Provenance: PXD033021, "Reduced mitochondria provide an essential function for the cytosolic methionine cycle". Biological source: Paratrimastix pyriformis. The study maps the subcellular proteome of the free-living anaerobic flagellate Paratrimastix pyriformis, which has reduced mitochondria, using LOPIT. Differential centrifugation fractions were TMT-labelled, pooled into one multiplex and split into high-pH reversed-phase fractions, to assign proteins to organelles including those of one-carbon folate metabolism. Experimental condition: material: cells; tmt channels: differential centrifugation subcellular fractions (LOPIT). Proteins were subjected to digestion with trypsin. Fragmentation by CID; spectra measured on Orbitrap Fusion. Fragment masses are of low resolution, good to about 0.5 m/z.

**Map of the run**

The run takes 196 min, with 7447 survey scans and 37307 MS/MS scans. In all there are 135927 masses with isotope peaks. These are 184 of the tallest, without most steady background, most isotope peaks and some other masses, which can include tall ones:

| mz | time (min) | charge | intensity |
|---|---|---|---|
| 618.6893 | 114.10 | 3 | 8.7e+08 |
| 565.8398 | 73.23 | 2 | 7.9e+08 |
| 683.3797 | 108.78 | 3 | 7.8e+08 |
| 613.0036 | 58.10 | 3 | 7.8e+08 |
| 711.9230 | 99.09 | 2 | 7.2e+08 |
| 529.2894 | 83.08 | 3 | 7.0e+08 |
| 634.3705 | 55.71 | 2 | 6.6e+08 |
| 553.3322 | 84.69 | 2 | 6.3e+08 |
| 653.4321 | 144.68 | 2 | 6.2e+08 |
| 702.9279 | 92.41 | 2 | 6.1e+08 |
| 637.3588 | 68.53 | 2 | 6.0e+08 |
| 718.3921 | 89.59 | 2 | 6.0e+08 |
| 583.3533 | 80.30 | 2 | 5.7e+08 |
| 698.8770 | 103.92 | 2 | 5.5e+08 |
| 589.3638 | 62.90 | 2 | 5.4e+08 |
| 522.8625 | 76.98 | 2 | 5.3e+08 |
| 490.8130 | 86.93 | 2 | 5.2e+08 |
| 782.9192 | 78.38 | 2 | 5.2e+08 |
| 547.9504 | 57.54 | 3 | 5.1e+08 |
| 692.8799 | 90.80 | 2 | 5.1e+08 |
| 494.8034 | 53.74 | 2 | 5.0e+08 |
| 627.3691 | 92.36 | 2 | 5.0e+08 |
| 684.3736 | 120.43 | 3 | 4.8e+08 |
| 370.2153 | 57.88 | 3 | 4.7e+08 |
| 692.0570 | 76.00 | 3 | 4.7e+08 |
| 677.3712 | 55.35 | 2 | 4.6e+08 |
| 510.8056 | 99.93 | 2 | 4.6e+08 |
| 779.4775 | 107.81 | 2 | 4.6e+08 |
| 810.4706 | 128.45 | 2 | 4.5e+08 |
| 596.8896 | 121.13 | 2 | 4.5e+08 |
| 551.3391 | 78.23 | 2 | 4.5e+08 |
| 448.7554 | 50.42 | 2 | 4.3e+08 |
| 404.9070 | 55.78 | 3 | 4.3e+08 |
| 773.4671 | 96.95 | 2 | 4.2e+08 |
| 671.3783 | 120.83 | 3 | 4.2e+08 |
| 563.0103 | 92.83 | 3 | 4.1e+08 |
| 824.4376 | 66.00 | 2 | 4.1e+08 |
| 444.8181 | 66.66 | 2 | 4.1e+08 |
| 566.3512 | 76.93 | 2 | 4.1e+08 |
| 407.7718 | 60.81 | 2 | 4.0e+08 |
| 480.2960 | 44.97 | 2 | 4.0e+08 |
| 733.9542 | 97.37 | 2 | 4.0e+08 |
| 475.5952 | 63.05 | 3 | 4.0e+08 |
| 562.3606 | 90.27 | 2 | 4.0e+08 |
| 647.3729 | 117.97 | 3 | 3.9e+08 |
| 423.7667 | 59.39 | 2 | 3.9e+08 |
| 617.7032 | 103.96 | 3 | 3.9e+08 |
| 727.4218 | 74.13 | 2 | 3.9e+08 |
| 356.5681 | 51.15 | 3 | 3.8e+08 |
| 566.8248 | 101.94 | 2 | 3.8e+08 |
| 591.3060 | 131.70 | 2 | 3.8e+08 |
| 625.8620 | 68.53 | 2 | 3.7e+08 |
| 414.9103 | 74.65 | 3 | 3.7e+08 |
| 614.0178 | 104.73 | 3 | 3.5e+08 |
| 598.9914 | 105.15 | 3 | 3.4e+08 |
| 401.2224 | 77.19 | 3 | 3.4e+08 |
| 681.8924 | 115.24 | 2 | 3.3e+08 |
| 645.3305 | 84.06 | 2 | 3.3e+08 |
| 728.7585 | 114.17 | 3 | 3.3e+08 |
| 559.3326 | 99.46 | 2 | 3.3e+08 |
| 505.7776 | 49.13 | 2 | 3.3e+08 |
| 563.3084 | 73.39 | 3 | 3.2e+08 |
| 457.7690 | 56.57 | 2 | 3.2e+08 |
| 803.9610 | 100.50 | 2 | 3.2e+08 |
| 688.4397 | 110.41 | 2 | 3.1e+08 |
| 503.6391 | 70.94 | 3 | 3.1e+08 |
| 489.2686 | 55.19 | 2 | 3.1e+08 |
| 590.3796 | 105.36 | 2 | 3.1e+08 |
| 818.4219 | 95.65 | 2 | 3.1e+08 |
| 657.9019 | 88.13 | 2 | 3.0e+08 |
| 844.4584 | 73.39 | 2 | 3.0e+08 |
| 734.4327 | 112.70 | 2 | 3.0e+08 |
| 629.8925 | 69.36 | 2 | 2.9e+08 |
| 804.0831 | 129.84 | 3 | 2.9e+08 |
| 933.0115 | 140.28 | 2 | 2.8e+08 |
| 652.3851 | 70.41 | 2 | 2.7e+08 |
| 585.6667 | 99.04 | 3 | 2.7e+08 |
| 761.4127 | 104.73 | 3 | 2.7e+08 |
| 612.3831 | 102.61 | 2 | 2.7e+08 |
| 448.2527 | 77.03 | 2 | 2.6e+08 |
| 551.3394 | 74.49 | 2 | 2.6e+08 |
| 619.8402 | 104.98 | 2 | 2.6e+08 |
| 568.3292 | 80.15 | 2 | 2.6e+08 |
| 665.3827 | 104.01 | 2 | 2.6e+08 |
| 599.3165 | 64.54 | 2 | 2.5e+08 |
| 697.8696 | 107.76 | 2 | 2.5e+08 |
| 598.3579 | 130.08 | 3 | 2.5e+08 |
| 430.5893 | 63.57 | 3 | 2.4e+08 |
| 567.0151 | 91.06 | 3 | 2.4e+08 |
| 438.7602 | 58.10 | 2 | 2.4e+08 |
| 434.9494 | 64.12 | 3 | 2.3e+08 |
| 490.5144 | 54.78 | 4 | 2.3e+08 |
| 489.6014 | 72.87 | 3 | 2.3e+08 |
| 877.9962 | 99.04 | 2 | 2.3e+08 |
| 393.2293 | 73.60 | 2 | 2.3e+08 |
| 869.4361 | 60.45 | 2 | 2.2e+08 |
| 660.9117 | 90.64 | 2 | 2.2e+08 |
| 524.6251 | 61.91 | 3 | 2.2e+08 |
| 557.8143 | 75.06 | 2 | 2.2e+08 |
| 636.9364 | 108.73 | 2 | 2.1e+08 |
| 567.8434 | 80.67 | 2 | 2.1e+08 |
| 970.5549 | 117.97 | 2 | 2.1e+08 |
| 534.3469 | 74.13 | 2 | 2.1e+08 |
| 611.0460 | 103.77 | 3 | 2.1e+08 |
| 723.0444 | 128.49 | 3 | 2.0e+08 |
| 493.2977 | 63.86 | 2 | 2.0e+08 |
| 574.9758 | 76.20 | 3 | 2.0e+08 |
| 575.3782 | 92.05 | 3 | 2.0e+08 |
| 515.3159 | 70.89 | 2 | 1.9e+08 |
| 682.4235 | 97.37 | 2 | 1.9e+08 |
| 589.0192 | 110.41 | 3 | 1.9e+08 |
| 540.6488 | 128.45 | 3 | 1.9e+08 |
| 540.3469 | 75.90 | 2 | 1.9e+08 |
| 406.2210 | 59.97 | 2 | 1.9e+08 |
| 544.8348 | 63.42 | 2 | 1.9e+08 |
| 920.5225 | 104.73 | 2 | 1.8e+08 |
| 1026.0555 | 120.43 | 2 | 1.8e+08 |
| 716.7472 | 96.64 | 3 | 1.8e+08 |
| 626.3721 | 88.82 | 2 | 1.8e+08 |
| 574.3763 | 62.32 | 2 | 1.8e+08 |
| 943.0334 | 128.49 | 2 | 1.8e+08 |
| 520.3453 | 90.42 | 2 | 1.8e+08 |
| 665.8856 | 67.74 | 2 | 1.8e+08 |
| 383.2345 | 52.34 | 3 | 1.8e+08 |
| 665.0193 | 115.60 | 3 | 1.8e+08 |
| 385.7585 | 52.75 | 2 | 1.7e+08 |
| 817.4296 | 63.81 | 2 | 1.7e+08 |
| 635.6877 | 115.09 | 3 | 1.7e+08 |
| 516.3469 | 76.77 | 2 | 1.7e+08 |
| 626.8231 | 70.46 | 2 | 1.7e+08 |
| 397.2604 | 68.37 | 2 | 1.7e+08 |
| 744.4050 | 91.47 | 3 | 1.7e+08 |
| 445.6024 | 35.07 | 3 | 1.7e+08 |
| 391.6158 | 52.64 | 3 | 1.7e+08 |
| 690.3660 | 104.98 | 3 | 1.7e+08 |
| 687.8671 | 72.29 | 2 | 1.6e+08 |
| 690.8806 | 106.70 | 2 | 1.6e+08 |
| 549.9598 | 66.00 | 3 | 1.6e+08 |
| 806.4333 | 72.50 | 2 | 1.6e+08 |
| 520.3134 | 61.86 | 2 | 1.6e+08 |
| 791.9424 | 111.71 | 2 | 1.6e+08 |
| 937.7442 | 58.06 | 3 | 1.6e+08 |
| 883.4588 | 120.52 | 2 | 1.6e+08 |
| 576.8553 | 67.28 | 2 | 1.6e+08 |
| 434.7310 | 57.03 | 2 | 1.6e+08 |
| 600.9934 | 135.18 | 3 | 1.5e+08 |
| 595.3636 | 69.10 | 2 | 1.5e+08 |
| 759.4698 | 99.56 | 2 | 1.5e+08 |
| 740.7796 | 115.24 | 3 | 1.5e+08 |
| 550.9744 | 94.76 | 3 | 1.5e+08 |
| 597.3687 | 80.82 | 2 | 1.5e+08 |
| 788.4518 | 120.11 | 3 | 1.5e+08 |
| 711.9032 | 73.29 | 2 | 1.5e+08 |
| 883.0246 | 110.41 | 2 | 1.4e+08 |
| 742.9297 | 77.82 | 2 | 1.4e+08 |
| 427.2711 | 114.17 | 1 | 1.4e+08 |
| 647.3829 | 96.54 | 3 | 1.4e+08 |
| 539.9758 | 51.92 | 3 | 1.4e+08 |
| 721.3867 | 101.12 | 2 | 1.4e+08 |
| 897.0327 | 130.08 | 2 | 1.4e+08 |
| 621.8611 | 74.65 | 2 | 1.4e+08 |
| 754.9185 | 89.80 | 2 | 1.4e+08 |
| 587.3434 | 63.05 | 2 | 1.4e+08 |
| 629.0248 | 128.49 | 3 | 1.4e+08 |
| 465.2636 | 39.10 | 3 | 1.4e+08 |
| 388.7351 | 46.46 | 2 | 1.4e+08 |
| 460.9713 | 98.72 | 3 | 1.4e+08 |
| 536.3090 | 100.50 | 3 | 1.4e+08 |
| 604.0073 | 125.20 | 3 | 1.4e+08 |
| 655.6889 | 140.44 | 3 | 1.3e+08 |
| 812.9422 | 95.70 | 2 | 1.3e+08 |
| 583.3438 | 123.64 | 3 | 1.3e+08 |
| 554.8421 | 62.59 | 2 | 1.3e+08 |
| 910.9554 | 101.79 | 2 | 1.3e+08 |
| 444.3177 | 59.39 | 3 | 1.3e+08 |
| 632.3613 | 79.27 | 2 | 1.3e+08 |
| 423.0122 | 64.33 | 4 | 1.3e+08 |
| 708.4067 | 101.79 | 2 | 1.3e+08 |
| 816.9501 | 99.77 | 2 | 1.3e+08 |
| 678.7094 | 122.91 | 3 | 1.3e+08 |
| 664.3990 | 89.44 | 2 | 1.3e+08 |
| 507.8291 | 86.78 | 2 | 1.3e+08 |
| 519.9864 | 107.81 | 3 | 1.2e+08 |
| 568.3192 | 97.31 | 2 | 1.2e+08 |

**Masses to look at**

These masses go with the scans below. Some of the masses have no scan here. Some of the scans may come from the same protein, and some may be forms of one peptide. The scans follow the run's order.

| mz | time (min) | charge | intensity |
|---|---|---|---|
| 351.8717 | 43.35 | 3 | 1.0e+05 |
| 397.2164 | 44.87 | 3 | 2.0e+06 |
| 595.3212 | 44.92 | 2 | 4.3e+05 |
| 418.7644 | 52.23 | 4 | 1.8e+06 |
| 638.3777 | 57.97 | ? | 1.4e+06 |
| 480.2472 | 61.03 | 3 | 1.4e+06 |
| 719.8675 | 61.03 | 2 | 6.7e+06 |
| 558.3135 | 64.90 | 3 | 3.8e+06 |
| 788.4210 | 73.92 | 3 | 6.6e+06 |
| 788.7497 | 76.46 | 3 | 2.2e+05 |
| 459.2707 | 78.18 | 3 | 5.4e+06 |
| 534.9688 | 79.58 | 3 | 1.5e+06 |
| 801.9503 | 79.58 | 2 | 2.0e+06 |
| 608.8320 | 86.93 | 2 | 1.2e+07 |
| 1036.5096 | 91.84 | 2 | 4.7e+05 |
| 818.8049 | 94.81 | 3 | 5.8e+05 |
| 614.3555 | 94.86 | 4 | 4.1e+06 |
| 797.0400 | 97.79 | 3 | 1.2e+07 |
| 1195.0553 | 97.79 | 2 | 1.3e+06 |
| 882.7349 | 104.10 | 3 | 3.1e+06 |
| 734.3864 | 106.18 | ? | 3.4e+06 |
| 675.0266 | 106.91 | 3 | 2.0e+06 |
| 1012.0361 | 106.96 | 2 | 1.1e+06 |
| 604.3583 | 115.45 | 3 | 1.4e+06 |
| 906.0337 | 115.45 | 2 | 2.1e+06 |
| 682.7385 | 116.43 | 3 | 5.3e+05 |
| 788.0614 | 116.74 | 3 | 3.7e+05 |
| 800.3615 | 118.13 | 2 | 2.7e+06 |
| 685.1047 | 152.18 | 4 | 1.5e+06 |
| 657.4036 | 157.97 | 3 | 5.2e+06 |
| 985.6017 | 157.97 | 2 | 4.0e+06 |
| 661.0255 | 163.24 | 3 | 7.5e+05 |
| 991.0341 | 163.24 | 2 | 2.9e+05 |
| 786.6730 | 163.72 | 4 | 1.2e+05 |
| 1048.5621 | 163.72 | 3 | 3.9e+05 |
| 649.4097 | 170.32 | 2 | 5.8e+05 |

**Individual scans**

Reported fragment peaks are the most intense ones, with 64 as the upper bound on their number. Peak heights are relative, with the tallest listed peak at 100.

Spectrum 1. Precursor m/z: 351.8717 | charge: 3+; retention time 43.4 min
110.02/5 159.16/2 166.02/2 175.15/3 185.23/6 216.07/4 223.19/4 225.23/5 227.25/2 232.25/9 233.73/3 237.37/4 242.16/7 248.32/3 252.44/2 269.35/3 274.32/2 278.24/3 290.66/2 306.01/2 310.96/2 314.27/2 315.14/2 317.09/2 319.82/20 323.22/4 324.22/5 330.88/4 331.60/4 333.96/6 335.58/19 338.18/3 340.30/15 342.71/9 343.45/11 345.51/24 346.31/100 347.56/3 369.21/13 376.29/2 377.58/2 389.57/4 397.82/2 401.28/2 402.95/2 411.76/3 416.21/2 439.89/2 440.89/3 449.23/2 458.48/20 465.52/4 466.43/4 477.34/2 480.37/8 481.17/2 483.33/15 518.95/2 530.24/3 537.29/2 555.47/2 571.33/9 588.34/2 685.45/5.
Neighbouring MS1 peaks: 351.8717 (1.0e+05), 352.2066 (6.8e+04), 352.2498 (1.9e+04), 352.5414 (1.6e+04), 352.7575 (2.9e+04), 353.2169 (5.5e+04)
Peptide matches:
1) [TMT6plex]-DLLNHGR: 98%
Protein: Uncharacterized protein (PAPYR_10099, A0ABQ8UAV6)
Marked peaks:
110.02: Imm-H
175.15: y1
232.25: y2
242.16: y4++
343.45: b4++
345.51: b1
346.31: prec-H2O+++
369.21: y3
458.48: b2
483.33: y4
571.33: b3
685.45: b4

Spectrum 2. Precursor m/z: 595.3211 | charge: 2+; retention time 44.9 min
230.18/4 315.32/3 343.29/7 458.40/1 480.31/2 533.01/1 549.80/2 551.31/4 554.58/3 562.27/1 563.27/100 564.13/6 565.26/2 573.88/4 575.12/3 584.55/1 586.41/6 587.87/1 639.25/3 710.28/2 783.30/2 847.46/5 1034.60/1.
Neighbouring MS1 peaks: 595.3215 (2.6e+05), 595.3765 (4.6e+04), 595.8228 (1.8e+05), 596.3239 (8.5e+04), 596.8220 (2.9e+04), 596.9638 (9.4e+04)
Peptide matches:
1) [TMT6plex]-LHAPGM[Oxidation]YR: 90%
Protein: Fe-hydrogenase (PAPYR_6388, A0ABQ8UFD4)
Marked peaks:
315.32: a1
343.29: b1
480.31: b2
551.31: b3
586.41: prec-H2O++
639.25: y5
710.28: y6
847.46: y7

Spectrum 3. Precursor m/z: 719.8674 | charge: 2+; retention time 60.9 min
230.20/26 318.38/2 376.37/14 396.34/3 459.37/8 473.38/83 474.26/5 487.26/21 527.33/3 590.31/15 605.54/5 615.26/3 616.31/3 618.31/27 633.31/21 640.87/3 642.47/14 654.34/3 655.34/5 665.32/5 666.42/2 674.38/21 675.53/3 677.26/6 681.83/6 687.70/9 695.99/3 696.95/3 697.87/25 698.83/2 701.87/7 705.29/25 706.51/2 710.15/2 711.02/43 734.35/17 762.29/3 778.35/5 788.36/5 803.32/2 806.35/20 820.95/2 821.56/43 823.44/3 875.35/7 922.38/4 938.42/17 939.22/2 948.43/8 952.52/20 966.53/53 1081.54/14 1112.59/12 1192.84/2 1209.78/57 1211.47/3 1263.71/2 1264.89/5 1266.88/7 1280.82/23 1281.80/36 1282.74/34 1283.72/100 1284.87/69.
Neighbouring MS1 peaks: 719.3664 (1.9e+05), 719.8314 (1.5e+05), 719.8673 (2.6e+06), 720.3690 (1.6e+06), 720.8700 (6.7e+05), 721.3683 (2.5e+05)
Peptide matches:
1) [TMT6plex]-PC[Carbamidomethyl]MSTC[Carbamidomethyl]PK[TMT6plex]: 99%
Protein: Fe-hydrogenase (PAPYR_6388, A0ABQ8UFD4)
Marked peaks:
376.37: y1
459.37: a2
473.38: y2
474.26: y2 13C
487.26: b2
590.31: a3
615.26: y3-H2O
616.31: y3-NH3
618.31: b3
633.31: y3
677.26: a4
705.29: b4
711.02: prec-H2O++
734.35: y4
778.35: a5
788.36: b5-H2O
803.32: y5-H2O
806.35: b5
821.56: y5
938.42: a6
948.43: b6-H2O
952.52: y6
966.53: b6
1112.59: y7

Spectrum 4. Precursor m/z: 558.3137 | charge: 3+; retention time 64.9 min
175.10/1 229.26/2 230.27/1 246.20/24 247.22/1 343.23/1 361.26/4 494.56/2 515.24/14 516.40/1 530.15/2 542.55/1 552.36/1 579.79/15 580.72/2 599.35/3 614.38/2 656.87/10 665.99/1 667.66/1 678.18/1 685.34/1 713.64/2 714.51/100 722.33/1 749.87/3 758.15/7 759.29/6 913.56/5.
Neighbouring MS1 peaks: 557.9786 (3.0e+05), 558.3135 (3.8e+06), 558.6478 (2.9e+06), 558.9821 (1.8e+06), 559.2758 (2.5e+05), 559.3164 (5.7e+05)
Peptide matches:
1) [TMT6plex]-LGDVPK[TMT6plex]EDDAR: 95%
Protein: Uncharacterized protein (PAPYR_9049, A0ABQ8UC21)
Marked peaks:
246.20: y2
361.26: y3
515.24: b3
516.40: b3 13C
579.79: y8++
599.35: b7++
614.38: b4
656.87: b8++ or y10-H2O++
714.51: b9++
749.87: b10++

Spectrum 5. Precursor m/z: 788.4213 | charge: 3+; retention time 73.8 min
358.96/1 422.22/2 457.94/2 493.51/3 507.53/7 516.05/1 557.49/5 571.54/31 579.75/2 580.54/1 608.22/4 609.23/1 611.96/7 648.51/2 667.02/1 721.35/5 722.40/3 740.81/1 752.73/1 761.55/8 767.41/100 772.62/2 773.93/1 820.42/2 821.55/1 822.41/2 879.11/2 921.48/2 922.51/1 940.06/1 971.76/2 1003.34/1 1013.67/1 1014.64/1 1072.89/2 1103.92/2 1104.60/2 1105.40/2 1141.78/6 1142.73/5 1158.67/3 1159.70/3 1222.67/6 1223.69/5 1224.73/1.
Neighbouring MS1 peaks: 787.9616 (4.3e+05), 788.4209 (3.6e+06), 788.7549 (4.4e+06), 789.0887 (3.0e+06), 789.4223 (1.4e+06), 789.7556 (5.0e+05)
Peptide matches:
1) [TMT6plex]-EK[TMT6plex]PTVQPGM[Oxidation]TVLGESC[Carbamidomethyl]R: 99%
Protein: Fe-hydrogenase (PAPYR_6388, A0ABQ8UFD4)
Marked peaks:
422.22: y3
457.94: b4++
507.53: b5++
571.54: b6++
608.22: y5
609.23: y5 13C
611.96: y11++
721.35: y6
921.48: y8
922.51: y8 13C
971.76: b14++
1141.78: b6
1142.73: b6 13C
1222.67: y11
1223.69: y11 13C

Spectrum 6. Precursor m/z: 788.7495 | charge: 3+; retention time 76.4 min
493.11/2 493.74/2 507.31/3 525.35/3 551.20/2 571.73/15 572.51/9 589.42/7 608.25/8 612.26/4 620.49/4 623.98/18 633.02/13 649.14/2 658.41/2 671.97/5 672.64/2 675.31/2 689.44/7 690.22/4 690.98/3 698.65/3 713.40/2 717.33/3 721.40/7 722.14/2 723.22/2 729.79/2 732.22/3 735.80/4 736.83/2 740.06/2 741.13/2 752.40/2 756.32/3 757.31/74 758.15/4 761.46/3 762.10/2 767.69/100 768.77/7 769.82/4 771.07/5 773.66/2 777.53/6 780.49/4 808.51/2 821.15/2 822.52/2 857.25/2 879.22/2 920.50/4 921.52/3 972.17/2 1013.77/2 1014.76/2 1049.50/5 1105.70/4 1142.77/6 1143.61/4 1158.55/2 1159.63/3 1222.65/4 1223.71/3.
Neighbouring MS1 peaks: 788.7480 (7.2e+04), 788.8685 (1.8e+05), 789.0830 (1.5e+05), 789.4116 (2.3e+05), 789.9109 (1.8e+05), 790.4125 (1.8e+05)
Relative to scan 5, this peptide measures about 0.98 Da heavier. The peaks in common include that scan's b6++, y5, y6 and y11.
Peptide matches:
1) [TMT6plex]-EK[TMT6plex]PTVQ[Deamidated]PGM[Oxidation]TVLGESC[Carbamidomethyl]R: 95%
Protein: Fe-hydrogenase (PAPYR_6388, A0ABQ8UFD4)
Marked peaks:
571.73: b6++
608.25: y5
721.40: y6
767.69: y14-H2O++
822.52: b11++
879.22: b12++
1013.77: b5
1142.77: b6
1143.61: b6 13C
1222.65: y11
1223.71: y11 13C

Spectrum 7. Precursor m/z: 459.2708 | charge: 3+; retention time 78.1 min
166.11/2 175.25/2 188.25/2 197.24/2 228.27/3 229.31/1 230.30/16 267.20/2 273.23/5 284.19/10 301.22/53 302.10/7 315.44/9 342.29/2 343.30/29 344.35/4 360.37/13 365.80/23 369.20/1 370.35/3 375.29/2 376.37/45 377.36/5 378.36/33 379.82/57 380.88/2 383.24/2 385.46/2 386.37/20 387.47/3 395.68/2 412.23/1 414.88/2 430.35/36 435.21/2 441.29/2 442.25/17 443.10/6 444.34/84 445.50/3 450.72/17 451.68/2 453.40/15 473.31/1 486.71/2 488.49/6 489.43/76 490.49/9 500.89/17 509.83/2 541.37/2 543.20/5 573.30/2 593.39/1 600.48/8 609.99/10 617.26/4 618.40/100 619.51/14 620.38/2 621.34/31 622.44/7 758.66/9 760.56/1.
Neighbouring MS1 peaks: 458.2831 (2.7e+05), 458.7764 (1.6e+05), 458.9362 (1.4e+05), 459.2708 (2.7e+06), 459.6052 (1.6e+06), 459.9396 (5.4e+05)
Peptide matches:
1) [TMT6plex]-LDYHELK[TMT6plex]: 95%
Protein: Cell division control protein 31 (PAPYR_12409, A0ABQ8U476)
Marked peaks:
343.30: b1
376.37: y1
377.36: y1 13C
378.36: y4++
379.82: b4++
430.35: a2
444.34: b5++
453.40: prec-H2O+++
489.43: y2
490.49: y2 13C
500.89: b6++
600.48: y3-H2O
618.40: y3
619.51: y3 13C
621.34: b3
622.44: b3 13C

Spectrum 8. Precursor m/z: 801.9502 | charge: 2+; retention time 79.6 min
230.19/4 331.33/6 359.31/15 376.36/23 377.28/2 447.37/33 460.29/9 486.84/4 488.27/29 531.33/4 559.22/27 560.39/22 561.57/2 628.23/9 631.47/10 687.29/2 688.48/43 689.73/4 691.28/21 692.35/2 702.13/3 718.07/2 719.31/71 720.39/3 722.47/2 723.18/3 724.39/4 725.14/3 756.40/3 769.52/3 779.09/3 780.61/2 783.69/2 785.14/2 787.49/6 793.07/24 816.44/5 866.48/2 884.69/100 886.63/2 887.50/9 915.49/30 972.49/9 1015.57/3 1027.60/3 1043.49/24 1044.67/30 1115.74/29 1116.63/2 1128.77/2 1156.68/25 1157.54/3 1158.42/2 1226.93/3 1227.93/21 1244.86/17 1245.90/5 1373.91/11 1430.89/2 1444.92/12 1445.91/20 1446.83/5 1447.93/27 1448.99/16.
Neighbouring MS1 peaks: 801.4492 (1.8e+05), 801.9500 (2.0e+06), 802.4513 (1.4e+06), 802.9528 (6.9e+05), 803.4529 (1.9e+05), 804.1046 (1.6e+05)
Peptide matches:
1) [TMT6plex]-EEAC[Carbamidomethyl]PVGAIAK[TMT6plex]: 99%
Protein: Fe-hydrogenase (PAPYR_6388, A0ABQ8UFD4)
Marked peaks:
331.33: a1
359.31: b1
376.36: y1
377.28: y1 13C
447.37: y2
460.29: a2
488.27: b2
531.33: a3
559.22: b3
631.47: y4
688.48: y5
691.28: a4
719.31: b4
720.39: b4 13C
769.52: y6-H2O
787.49: y6
793.07: prec-H2O++
816.44: b5
884.69: y7
887.50: a6
915.49: b6
972.49: b7
1015.57: a8
1027.60: y8-NH3
1043.49: b8
1044.67: y8
1115.74: y9
1116.63: y9 13C
1156.68: b9
1157.54: b9 13C
1244.86: y10
1245.90: y10 13C

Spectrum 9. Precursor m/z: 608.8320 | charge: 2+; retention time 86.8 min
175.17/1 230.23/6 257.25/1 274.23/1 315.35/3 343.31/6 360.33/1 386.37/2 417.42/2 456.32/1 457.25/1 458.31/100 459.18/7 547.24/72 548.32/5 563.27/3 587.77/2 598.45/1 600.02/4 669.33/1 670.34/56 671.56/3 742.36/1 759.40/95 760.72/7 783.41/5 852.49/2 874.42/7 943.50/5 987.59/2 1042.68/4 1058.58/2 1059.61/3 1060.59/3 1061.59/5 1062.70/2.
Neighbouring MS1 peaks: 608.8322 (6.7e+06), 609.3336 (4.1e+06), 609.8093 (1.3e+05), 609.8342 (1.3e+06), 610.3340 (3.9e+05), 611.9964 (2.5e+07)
Peptide matches:
1) [TMT6plex]-IDPDLC[Carbamidomethyl]VR: 99%
Protein: Fe-hydrogenase (PAPYR_6388, A0ABQ8UFD4)
Marked peaks:
175.17: y1
274.23: y2
315.35: a1
343.31: b1
458.31: b2
459.18: b2 13C
547.24: y4
548.32: y4 13C
600.02: prec-H2O++
670.34: b4
759.40: y6
783.41: b5
874.42: y7
943.50: b6
1042.68: b7

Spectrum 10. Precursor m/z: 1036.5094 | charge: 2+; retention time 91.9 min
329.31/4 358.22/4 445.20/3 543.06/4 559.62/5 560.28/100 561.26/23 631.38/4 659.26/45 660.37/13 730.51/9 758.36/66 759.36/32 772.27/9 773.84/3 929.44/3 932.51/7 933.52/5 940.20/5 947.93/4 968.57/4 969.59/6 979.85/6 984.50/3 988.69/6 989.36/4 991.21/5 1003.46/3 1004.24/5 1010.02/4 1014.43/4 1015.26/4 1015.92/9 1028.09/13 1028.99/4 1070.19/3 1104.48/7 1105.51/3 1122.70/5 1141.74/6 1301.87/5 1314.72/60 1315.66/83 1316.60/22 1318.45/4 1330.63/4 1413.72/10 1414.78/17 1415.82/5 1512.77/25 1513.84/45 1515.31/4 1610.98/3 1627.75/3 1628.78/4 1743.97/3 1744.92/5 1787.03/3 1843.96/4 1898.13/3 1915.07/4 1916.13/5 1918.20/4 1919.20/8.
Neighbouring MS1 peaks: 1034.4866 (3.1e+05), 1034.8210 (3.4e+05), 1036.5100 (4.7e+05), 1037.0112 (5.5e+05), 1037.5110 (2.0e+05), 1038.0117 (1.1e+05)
Peptide matches:
1) [TMT6plex]-GASDVVPLTAC[Carbamidomethyl]PDC[Carbamidomethyl]APGR: 99%
Protein: Fibronectin type-III domain-containing protein (PAPYR_7667, A0ABQ8UJH4)
Marked peaks:
329.31: y3
358.22: b2
445.20: b3
560.28: y5 or b4
631.38: a5
659.26: b5
660.37: b5 13C
730.51: a6
758.36: b6
759.36: b6 13C
772.27: y7
932.51: y8
933.52: y8 13C
968.57: b8
1003.46: y9
1104.48: y10
1105.51: y10 13C
1122.70: b10-H2O
1314.72: y12
1413.72: y13
1512.77: y14 or b13
1627.75: y15
1743.97: b15

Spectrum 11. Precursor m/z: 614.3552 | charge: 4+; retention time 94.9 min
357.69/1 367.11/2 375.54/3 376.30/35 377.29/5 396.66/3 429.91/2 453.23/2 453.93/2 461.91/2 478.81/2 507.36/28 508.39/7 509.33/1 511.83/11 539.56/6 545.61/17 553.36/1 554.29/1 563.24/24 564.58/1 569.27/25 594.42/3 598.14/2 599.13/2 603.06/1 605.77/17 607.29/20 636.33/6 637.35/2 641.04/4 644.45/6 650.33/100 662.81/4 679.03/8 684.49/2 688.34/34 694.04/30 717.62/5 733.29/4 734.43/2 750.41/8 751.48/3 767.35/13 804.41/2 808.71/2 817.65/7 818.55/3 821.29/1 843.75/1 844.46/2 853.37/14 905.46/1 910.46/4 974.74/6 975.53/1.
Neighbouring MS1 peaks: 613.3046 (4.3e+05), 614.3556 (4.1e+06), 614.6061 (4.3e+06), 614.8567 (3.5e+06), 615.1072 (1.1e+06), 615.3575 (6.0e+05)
Peptide matches:
1) [TMT6plex]-RK[TMT6plex]DTIDFVVTANEMK[TMT6plex]: 99%
Protein: Fe-hydrogenase (PAPYR_6388, A0ABQ8UFD4)
Marked peaks:
376.30: y1
377.29: y1 13C
461.91: y6++
507.36: y2
508.39: y2 13C
545.61: b10+++
569.27: b11+++
594.42: b6++
607.29: b12+++
636.33: y3
637.35: y3 13C
650.33: b13+++
694.04: b14+++
717.62: b8++
750.41: y4
751.48: y4 13C
767.35: b9++
804.41: y5-NH3
817.65: b10++
853.37: b11++
974.74: b13++

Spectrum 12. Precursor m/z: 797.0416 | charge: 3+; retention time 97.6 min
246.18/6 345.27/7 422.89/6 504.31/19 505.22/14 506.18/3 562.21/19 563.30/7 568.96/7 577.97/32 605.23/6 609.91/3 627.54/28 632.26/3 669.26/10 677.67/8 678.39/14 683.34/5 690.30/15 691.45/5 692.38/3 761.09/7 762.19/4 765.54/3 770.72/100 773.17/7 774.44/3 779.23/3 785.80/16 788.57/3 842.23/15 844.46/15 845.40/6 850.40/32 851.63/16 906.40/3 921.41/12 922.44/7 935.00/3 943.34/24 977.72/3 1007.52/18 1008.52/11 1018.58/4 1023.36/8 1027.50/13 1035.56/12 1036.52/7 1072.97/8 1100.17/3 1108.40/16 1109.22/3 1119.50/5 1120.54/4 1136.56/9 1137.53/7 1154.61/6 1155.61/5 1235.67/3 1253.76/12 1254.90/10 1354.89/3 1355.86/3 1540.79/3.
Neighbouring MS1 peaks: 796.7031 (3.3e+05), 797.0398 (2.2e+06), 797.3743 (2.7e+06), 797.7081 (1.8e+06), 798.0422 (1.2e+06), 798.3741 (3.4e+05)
Peptide matches:
1) [TMT6plex]-NC[Carbamidomethyl]TPAAYFVTNAC[Carbamidomethyl]QGC[Carbamidomethyl]VAR: 99%
Protein: Fe-hydrogenase (PAPYR_6388, A0ABQ8UFD4)
Marked peaks:
246.18: y2
345.27: y3
504.31: b2
562.21: y5
563.30: y5 13C
568.96: y10++
577.97: b8++
605.23: b3
627.54: b9++
690.30: y6
691.45: y6 13C
770.72: b12++
844.46: b6 or y15++
850.40: y7
921.41: y8
922.44: y8 13C
943.34: y17++ or b15++
1007.52: b7
1008.52: b7 13C
1023.36: y18++ or b16++
1035.56: y9
1036.52: y9 13C
1072.97: b17++
1108.40: b18++
1119.50: y10-NH3
1120.54: y10-NH3 13C
1136.56: y10
1154.61: b8
1155.61: b8 13C
1253.76: b9
1254.90: b9 13C

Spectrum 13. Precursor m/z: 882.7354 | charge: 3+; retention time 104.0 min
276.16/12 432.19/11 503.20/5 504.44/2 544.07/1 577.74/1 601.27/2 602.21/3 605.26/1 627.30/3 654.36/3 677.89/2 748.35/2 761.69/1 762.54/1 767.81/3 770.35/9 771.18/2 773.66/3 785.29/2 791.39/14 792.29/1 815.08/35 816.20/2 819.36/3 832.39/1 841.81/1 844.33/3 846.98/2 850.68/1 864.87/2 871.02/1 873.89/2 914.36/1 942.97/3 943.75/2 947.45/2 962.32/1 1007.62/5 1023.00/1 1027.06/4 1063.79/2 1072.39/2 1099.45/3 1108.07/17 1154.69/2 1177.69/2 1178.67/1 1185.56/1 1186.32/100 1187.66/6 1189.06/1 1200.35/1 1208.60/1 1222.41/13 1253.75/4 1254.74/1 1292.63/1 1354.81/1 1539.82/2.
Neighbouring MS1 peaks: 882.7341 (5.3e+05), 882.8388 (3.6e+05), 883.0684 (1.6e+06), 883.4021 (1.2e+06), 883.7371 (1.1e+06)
Compared with scan 12, the neutral mass is about 257.08 Da heavier. Recurring here: that scan's b7, b9, b9++, b12++ and b18++. Moved by the same mass: that scan's y2 to 503.20 (y4 here), y3 to 602.21 (y5 here), y5 to 819.36 (y7 here), y6 to 947.45 (y8 here).
Peptide matches:
1) [TMT6plex]-NC[Carbamidomethyl]TPAAYFVTNAC[Carbamidomethyl]QGC[Carbamidomethyl]VARPC[Carbamidomethyl]: 99%
Protein: Fe-hydrogenase (PAPYR_6388, A0ABQ8UFD4)
Marked peaks:
276.16: y2
432.19: y3
503.20: y4
602.21: y5
627.30: b9++
677.89: b10++
770.35: b12++
819.36: y7
844.33: b6
942.97: b15++
947.45: y8
1007.62: b7
1108.07: b18++
1186.32: b19++
1253.75: b9
1254.74: b9 13C

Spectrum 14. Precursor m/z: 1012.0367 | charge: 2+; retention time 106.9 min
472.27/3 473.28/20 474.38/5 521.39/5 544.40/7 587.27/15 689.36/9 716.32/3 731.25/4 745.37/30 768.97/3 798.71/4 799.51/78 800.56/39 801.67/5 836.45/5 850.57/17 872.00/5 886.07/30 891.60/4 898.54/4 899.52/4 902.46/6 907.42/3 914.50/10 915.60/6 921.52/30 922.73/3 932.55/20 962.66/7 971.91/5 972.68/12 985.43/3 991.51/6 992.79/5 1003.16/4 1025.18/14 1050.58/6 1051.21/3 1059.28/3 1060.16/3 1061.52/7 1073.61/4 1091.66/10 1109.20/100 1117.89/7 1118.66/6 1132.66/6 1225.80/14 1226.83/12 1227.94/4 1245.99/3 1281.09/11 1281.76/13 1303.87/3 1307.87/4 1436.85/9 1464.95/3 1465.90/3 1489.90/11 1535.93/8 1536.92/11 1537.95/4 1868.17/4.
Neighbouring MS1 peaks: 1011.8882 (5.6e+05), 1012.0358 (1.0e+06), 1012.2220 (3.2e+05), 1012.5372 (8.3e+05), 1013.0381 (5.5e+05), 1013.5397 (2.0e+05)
Peptide matches:
1) [TMT6plex]-LEDETDEAK[TMT6plex]PLAAY: 99%
Protein: Fe-hydrogenase (PAPYR_6388, A0ABQ8UFD4)
Marked peaks:
472.27: b2
587.27: b3
716.32: b4
745.37: b9++
799.51: b5-H2O
800.56: b5-H2O 13C
850.57: b11++
886.07: b12++
891.60: y6
914.50: b6-H2O
915.60: b6-H2O 13C
921.52: b13++
932.55: b6
962.66: y7
1003.16: prec-H2O++
1061.52: b7
1073.61: y8-H2O
1091.66: y8
1132.66: b8
1307.87: y10
1436.85: y11
1489.90: b9

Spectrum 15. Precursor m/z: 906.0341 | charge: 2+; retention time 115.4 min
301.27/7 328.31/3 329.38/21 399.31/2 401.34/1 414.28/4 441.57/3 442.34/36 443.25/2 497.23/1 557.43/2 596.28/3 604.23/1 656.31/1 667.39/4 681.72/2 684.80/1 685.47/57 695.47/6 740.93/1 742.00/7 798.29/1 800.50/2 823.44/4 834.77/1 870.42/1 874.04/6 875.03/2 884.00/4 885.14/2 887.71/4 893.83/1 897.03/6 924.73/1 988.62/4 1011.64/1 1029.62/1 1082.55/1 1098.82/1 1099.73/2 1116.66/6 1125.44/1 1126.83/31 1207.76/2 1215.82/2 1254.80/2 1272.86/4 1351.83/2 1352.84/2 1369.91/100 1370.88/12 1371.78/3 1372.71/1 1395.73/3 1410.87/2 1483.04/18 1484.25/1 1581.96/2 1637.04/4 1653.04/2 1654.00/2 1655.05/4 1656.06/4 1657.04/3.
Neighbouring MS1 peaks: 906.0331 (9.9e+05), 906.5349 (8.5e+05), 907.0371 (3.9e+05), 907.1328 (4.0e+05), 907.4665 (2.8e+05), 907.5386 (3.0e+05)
Peptide matches:
1) [TMT6plex]-VIPGVQTSDGAGVILR: 99%
Protein: Pirin family protein (PAPYR_13364, A0ABQ8U0B9)
Marked peaks:
301.27: a1
329.38: b1
414.28: a2
442.34: b2
443.25: b2 13C
685.47: y7
695.47: b5
742.00: y15++
823.44: b6
887.71: y9
897.03: prec-H2O++
988.62: y10
1099.73: y11-NH3
1116.66: y11
1126.83: b9
1215.82: y12
1272.86: y13
1369.91: y14
1370.88: y14 13C
1410.87: b13
1483.04: y15
1637.04: b15

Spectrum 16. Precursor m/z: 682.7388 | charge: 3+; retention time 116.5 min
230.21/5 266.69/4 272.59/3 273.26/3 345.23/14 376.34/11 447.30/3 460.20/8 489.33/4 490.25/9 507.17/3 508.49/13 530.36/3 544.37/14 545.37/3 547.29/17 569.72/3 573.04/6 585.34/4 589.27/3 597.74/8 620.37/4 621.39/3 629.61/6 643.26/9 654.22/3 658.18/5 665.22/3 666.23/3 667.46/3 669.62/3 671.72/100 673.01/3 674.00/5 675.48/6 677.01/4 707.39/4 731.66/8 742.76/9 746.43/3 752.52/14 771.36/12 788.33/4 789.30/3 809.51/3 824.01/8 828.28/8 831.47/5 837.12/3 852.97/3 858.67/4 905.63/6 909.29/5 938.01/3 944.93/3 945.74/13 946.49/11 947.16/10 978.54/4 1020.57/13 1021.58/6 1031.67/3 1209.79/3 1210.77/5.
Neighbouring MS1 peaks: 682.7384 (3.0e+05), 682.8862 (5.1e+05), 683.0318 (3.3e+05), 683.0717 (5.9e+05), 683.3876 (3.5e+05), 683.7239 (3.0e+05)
Peptide matches:
1) [TMT6plex]-TVLK[TMT6plex]DELGFLAPER: 65%
Protein: Uncharacterized protein (PAPYR_5148, A0ABQ8UIM6), if the peptide is right
Marked peaks:
508.49: b5++
585.34: y5
629.61: b7++
731.66: b9++
752.52: y11++
771.36: y7-H2O
858.67: y13++
1031.67: y9

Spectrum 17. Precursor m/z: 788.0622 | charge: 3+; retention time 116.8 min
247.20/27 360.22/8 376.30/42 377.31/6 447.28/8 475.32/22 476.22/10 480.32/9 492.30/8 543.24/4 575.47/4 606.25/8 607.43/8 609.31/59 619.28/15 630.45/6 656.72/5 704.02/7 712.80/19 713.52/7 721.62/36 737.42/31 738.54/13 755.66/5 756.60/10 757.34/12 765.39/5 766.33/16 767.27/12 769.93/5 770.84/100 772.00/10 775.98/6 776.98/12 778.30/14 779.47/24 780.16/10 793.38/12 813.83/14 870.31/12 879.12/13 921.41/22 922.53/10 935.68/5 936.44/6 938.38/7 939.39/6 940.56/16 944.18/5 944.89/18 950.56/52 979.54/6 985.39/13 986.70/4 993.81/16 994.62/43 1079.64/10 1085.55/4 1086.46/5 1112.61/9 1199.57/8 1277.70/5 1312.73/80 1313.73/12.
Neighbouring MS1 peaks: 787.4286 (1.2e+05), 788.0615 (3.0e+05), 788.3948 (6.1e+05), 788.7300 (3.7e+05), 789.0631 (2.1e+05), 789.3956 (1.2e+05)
Peptide matches:
1) [TMT6plex]-YVSGTPSPMQFC[Carbamidomethyl]GDMVK[TMT6plex]: 99%
Protein: Fe-hydrogenase (PAPYR_6388, A0ABQ8UFD4)
Marked peaks:
376.30: y1
377.31: y1 13C
475.32: y2
492.30: b2
543.24: y7++
575.47: b9++
606.25: y3
630.45: b10-H2O++
704.02: b11-H2O++
721.62: y10++ or y4
737.42: b5
738.54: b5 13C
778.30: y5
813.83: y12++
879.12: b14++
921.41: b7 or y6-NH3
938.38: y6
944.89: b15++
985.39: y16++ or b16-H2O++
993.81: b16++
1085.55: y7
1277.70: b10

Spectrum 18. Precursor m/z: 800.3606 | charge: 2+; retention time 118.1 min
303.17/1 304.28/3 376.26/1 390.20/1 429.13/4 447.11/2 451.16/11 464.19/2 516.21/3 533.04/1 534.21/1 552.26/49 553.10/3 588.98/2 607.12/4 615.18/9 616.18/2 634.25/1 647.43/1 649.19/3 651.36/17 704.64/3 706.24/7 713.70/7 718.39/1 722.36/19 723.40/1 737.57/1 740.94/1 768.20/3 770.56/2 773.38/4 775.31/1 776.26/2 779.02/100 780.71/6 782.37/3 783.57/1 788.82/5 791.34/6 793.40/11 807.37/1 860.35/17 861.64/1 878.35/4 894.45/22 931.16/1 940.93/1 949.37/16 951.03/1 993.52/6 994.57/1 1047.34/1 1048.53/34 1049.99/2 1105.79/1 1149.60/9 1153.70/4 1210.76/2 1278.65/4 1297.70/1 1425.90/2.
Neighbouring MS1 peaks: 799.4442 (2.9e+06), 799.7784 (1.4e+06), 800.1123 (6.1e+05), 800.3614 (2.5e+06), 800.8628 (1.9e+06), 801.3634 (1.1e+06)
Peptide matches:
1) [Acetyl]-MESGC[Carbamidomethyl]VTAAVTFER: 99%
Protein: a variant or close relative of Fe-hydrogenase (PAPYR_6388, A0ABQ8UFD4)
Marked peaks:
304.28: y2
429.13: b4-H2O
451.16: y3
552.26: y4
553.10: y4 13C
607.12: b5
651.36: y5
706.24: b6
722.36: y6
723.40: y6 13C
791.34: prec-H2O++
793.40: y7
860.35: b8-H2O
878.35: b8
894.45: y8
949.37: b9
993.52: y9
994.57: y9 13C
1048.53: b10
1149.60: b11
1153.70: y10
1278.65: b12-H2O

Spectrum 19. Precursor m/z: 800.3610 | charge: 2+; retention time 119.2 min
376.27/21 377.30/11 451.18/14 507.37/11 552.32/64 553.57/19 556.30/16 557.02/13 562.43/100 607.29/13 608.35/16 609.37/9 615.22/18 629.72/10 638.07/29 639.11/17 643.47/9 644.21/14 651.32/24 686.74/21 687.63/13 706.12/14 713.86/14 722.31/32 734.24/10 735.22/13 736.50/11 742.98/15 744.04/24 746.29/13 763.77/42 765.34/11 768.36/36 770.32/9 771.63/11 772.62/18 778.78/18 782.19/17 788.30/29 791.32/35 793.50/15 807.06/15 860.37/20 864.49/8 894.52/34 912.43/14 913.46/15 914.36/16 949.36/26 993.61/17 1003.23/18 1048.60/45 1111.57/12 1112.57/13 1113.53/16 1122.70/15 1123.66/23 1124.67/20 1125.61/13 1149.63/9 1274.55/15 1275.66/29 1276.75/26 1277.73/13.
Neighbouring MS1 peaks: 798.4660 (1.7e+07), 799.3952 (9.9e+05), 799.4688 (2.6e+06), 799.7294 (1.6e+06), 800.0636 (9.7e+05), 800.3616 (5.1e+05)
The same precursor as scan 18. Recurring here: scan 18's b11, y3, y4, y5, y6, y7, y8 and y9.
Peptide matches:
1) [Acetyl]-MESGC[Carbamidomethyl]VTAAVTFER: 99%
Protein: a variant or close relative of Fe-hydrogenase (PAPYR_6388, A0ABQ8UFD4)
Marked peaks:
451.18: y3
552.32: y4
607.29: b5
651.32: y5
706.12: b6
713.86: y13++
722.31: y6
791.32: prec-H2O++
793.50: y7
860.37: b8-H2O
894.52: y8
949.36: b9
993.61: y9
1048.60: b10
1149.63: b11

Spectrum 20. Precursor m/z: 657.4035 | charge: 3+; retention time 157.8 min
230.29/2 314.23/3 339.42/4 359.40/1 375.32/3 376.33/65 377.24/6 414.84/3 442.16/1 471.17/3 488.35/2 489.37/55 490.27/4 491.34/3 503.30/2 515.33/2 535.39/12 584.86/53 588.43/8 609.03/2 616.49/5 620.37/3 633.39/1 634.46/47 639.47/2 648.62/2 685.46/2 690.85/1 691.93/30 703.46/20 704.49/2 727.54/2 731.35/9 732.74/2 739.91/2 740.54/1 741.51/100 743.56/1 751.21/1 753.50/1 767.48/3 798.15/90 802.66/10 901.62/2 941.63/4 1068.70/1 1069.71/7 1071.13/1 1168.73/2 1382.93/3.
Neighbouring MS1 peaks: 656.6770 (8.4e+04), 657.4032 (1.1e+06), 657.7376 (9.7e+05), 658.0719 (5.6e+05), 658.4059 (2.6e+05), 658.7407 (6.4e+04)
Peptide matches:
1) [TMT6plex]-SSVLDPLQVVDVLK[TMT6plex]: 99%
Protein: Fe-hydrogenase (PAPYR_6388, A0ABQ8UFD4)
Marked peaks:
376.33: y1
377.24: y1 13C
414.84: b6++
489.37: y2
490.27: y2 13C
515.33: y7++
535.39: b8++
584.86: b9++
588.43: y3
616.49: b4
620.37: y9++
634.46: b10++
691.93: b11++
703.46: y4
704.49: y4 13C
731.35: b5
741.51: b12++
798.15: b13++
802.66: y5
901.62: y6
941.63: b7
1069.71: b8
1168.73: b9
1382.93: b11

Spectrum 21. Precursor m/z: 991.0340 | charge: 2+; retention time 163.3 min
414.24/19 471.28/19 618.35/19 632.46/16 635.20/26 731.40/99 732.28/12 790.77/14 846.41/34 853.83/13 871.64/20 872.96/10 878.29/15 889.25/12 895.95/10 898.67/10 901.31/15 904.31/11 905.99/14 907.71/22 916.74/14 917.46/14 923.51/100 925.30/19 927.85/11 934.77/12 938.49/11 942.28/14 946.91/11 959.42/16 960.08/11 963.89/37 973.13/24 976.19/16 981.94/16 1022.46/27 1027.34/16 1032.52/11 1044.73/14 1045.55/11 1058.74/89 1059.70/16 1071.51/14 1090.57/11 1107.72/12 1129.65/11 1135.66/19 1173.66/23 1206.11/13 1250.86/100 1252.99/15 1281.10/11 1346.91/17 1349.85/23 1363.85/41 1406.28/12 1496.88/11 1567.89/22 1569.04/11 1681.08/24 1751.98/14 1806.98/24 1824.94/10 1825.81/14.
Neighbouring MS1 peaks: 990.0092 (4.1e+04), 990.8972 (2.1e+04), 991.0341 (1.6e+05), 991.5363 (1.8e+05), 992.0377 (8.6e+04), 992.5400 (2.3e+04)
Peptide matches:
1) [TMT6plex]-ALGFW[Trp->Kynurenin]DVIDVSLAADR: 90%
Protein: Fe-hydrogenase (PAPYR_6388, A0ABQ8UFD4)
Marked peaks:
414.24: b2
471.28: b3
618.35: b4
632.46: y6
731.40: y7
732.28: y7 13C
846.41: y8
923.51: b6
959.42: y9
981.94: prec-H2O++
1022.46: b7
1058.74: y10
1059.70: y10 13C
1135.66: b8
1173.66: y11
1250.86: b9
1349.85: b10
1363.85: y12
1567.89: y14
1569.04: y14 13C
1681.08: y15
1806.98: b15

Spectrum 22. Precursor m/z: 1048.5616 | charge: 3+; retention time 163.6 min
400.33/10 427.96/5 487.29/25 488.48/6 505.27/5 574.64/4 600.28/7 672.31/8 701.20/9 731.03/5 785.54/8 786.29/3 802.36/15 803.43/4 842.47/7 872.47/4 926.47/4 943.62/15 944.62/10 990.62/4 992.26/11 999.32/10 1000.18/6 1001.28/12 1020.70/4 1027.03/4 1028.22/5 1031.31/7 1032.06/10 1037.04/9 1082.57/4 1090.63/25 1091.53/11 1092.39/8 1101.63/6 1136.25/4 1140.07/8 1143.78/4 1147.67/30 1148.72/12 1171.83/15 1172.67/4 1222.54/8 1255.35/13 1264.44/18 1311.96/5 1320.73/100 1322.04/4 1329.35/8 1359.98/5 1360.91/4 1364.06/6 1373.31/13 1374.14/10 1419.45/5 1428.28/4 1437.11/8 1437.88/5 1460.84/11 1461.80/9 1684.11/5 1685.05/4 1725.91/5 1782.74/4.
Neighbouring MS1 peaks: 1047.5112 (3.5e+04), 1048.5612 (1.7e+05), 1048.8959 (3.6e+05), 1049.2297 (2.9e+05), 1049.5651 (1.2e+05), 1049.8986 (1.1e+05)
Peptide matches:
1) [TMT6plex]-ETIVISAFGPDTPNDTLVEITTLSQPR: 99%
Protein: Uncharacterized protein (PAPYR_9049, A0ABQ8UC21)
Marked peaks:
400.33: y3
487.29: y4
488.48: y4 13C
600.28: y5
672.31: b4
785.54: b5
802.36: y7
803.43: y7 13C
842.47: y15++
872.47: b6
943.62: b7
992.26: b17-H2O++
999.32: y18++
1001.28: b17++
1090.63: b8
1091.53: b8 13C
1143.78: y10
1147.67: b9
1148.72: b9 13C
1171.83: b20++
1222.54: b21++
1329.35: b23++
1437.11: b25++
1460.84: b12
1461.80: b12 13C

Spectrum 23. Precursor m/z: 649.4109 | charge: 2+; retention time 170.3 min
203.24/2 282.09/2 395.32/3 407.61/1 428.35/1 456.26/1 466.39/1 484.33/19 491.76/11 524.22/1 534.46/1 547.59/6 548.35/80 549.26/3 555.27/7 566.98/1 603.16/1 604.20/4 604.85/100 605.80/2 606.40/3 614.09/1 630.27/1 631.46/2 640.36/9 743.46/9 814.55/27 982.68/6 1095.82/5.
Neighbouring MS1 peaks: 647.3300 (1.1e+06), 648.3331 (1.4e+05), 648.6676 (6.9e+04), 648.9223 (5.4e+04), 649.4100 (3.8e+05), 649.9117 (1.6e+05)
Peptide matches:
1) [TMT6plex]-VVAMIAPAILA: 99%
Protein: Fe-hydrogenase (PAPYR_6388, A0ABQ8UFD4)
Marked peaks:
203.24: y2
484.33: y5
555.27: y6
640.36: prec-H2O++
743.46: b5
814.55: b6
982.68: b8
1095.82: b9

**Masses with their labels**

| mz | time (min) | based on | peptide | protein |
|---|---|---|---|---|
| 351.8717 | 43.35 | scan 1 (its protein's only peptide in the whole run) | [TMT6plex]-DLLNHGR | Uncharacterized protein (A0ABQ8UAV6) (rests on one peptide) |
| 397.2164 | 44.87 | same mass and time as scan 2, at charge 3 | [TMT6plex]-LHAPGM[Oxidation]YR | Fe-hydrogenase (A0ABQ8UFD4) |
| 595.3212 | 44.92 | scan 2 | [TMT6plex]-LHAPGM[Oxidation]YR | Fe-hydrogenase (A0ABQ8UFD4) |
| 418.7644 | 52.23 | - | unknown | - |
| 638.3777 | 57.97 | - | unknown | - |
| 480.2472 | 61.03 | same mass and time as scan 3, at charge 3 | [TMT6plex]-PC[Carbamidomethyl]MSTC[Carbamidomethyl]PK[TMT6plex] | Fe-hydrogenase (A0ABQ8UFD4) |
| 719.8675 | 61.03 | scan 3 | [TMT6plex]-PC[Carbamidomethyl]MSTC[Carbamidomethyl]PK[TMT6plex] | Fe-hydrogenase (A0ABQ8UFD4) |
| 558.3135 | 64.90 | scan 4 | [TMT6plex]-LGDVPK[TMT6plex]EDDAR | Uncharacterized protein (A0ABQ8UC21) |
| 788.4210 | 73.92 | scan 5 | [TMT6plex]-EK[TMT6plex]PTVQPGM[Oxidation]TVLGESC[Carbamidomethyl]R | Fe-hydrogenase (A0ABQ8UFD4) |
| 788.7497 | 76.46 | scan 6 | [TMT6plex]-EK[TMT6plex]PTVQ[Deamidated]PGM[Oxidation]TVLGESC[Carbamidomethyl]R | Fe-hydrogenase (A0ABQ8UFD4) |
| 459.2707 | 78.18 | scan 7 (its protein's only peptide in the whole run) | [TMT6plex]-LDYHELK[TMT6plex] | Cell division control protein 31 (A0ABQ8U476) (rests on one peptide) |
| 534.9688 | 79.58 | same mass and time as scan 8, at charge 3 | [TMT6plex]-EEAC[Carbamidomethyl]PVGAIAK[TMT6plex] | Fe-hydrogenase (A0ABQ8UFD4) |
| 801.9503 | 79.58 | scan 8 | [TMT6plex]-EEAC[Carbamidomethyl]PVGAIAK[TMT6plex] | Fe-hydrogenase (A0ABQ8UFD4) |
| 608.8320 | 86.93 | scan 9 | [TMT6plex]-IDPDLC[Carbamidomethyl]VR | Fe-hydrogenase (A0ABQ8UFD4) |
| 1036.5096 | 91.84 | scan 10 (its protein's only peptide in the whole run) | [TMT6plex]-GASDVVPLTAC[Carbamidomethyl]PDC[Carbamidomethyl]APGR | Fibronectin type-III domain-containing protein (A0ABQ8UJH4) (rests on one peptide) |
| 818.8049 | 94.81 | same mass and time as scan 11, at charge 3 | [TMT6plex]-RK[TMT6plex]DTIDFVVTANEMK[TMT6plex] | Fe-hydrogenase (A0ABQ8UFD4) |
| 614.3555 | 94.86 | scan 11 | [TMT6plex]-RK[TMT6plex]DTIDFVVTANEMK[TMT6plex] | Fe-hydrogenase (A0ABQ8UFD4) |
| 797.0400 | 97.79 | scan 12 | [TMT6plex]-NC[Carbamidomethyl]TPAAYFVTNAC[Carbamidomethyl]QGC[Carbamidomethyl]VAR | Fe-hydrogenase (A0ABQ8UFD4) |
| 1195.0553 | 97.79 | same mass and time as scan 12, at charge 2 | [TMT6plex]-NC[Carbamidomethyl]TPAAYFVTNAC[Carbamidomethyl]QGC[Carbamidomethyl]VAR | Fe-hydrogenase (A0ABQ8UFD4) |
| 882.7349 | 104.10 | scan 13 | [TMT6plex]-NC[Carbamidomethyl]TPAAYFVTNAC[Carbamidomethyl]QGC[Carbamidomethyl]VARPC[Carbamidomethyl] | Fe-hydrogenase (A0ABQ8UFD4) |
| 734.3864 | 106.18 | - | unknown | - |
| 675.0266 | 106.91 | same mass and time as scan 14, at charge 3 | [TMT6plex]-LEDETDEAK[TMT6plex]PLAAY | Fe-hydrogenase (A0ABQ8UFD4) |
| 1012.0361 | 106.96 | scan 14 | [TMT6plex]-LEDETDEAK[TMT6plex]PLAAY | Fe-hydrogenase (A0ABQ8UFD4) |
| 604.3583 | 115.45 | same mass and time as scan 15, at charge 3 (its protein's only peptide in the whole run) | [TMT6plex]-VIPGVQTSDGAGVILR | Pirin family protein (A0ABQ8U0B9) (rests on one peptide) |
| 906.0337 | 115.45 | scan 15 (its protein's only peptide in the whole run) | [TMT6plex]-VIPGVQTSDGAGVILR | Pirin family protein (A0ABQ8U0B9) (rests on one peptide) |
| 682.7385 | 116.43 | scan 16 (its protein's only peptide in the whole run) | [TMT6plex]-TVLK[TMT6plex]DELGFLAPER (uncertain) | Uncharacterized protein (A0ABQ8UIM6), if the peptide is right (rests on one peptide) |
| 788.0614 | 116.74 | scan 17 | [TMT6plex]-YVSGTPSPMQFC[Carbamidomethyl]GDMVK[TMT6plex] | Fe-hydrogenase (A0ABQ8UFD4) |
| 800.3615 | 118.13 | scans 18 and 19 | [Acetyl]-MESGC[Carbamidomethyl]VTAAVTFER | a variant or close relative of Fe-hydrogenase (A0ABQ8UFD4) |
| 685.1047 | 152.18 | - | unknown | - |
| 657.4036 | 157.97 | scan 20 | [TMT6plex]-SSVLDPLQVVDVLK[TMT6plex] | Fe-hydrogenase (A0ABQ8UFD4) |
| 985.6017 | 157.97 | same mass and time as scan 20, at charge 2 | [TMT6plex]-SSVLDPLQVVDVLK[TMT6plex] | Fe-hydrogenase (A0ABQ8UFD4) |
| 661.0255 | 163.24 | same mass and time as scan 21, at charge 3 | [TMT6plex]-ALGFW[Trp->Kynurenin]DVIDVSLAADR | Fe-hydrogenase (A0ABQ8UFD4) |
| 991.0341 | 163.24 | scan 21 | [TMT6plex]-ALGFW[Trp->Kynurenin]DVIDVSLAADR | Fe-hydrogenase (A0ABQ8UFD4) |
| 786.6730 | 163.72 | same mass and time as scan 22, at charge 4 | [TMT6plex]-ETIVISAFGPDTPNDTLVEITTLSQPR | Uncharacterized protein (A0ABQ8UC21) |
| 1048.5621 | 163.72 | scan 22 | [TMT6plex]-ETIVISAFGPDTPNDTLVEITTLSQPR | Uncharacterized protein (A0ABQ8UC21) |
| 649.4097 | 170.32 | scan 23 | [TMT6plex]-VVAMIAPAILA | Fe-hydrogenase (A0ABQ8UFD4) |

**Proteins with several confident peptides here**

- Scans 2, 3, 5, 6, 8, 9, 11, 12, 13, 14, 17, 18, 19, 20, 21 and 23: 14 peptides of Fe-hydrogenase (PAPYR_6388, A0ABQ8UFD4) or of its close relatives.
- Scans 4 and 22: 2 peptides of Uncharacterized protein (PAPYR_9049, A0ABQ8UC21). These scans cover residues 23-49 and 59-69 of its 116 residues.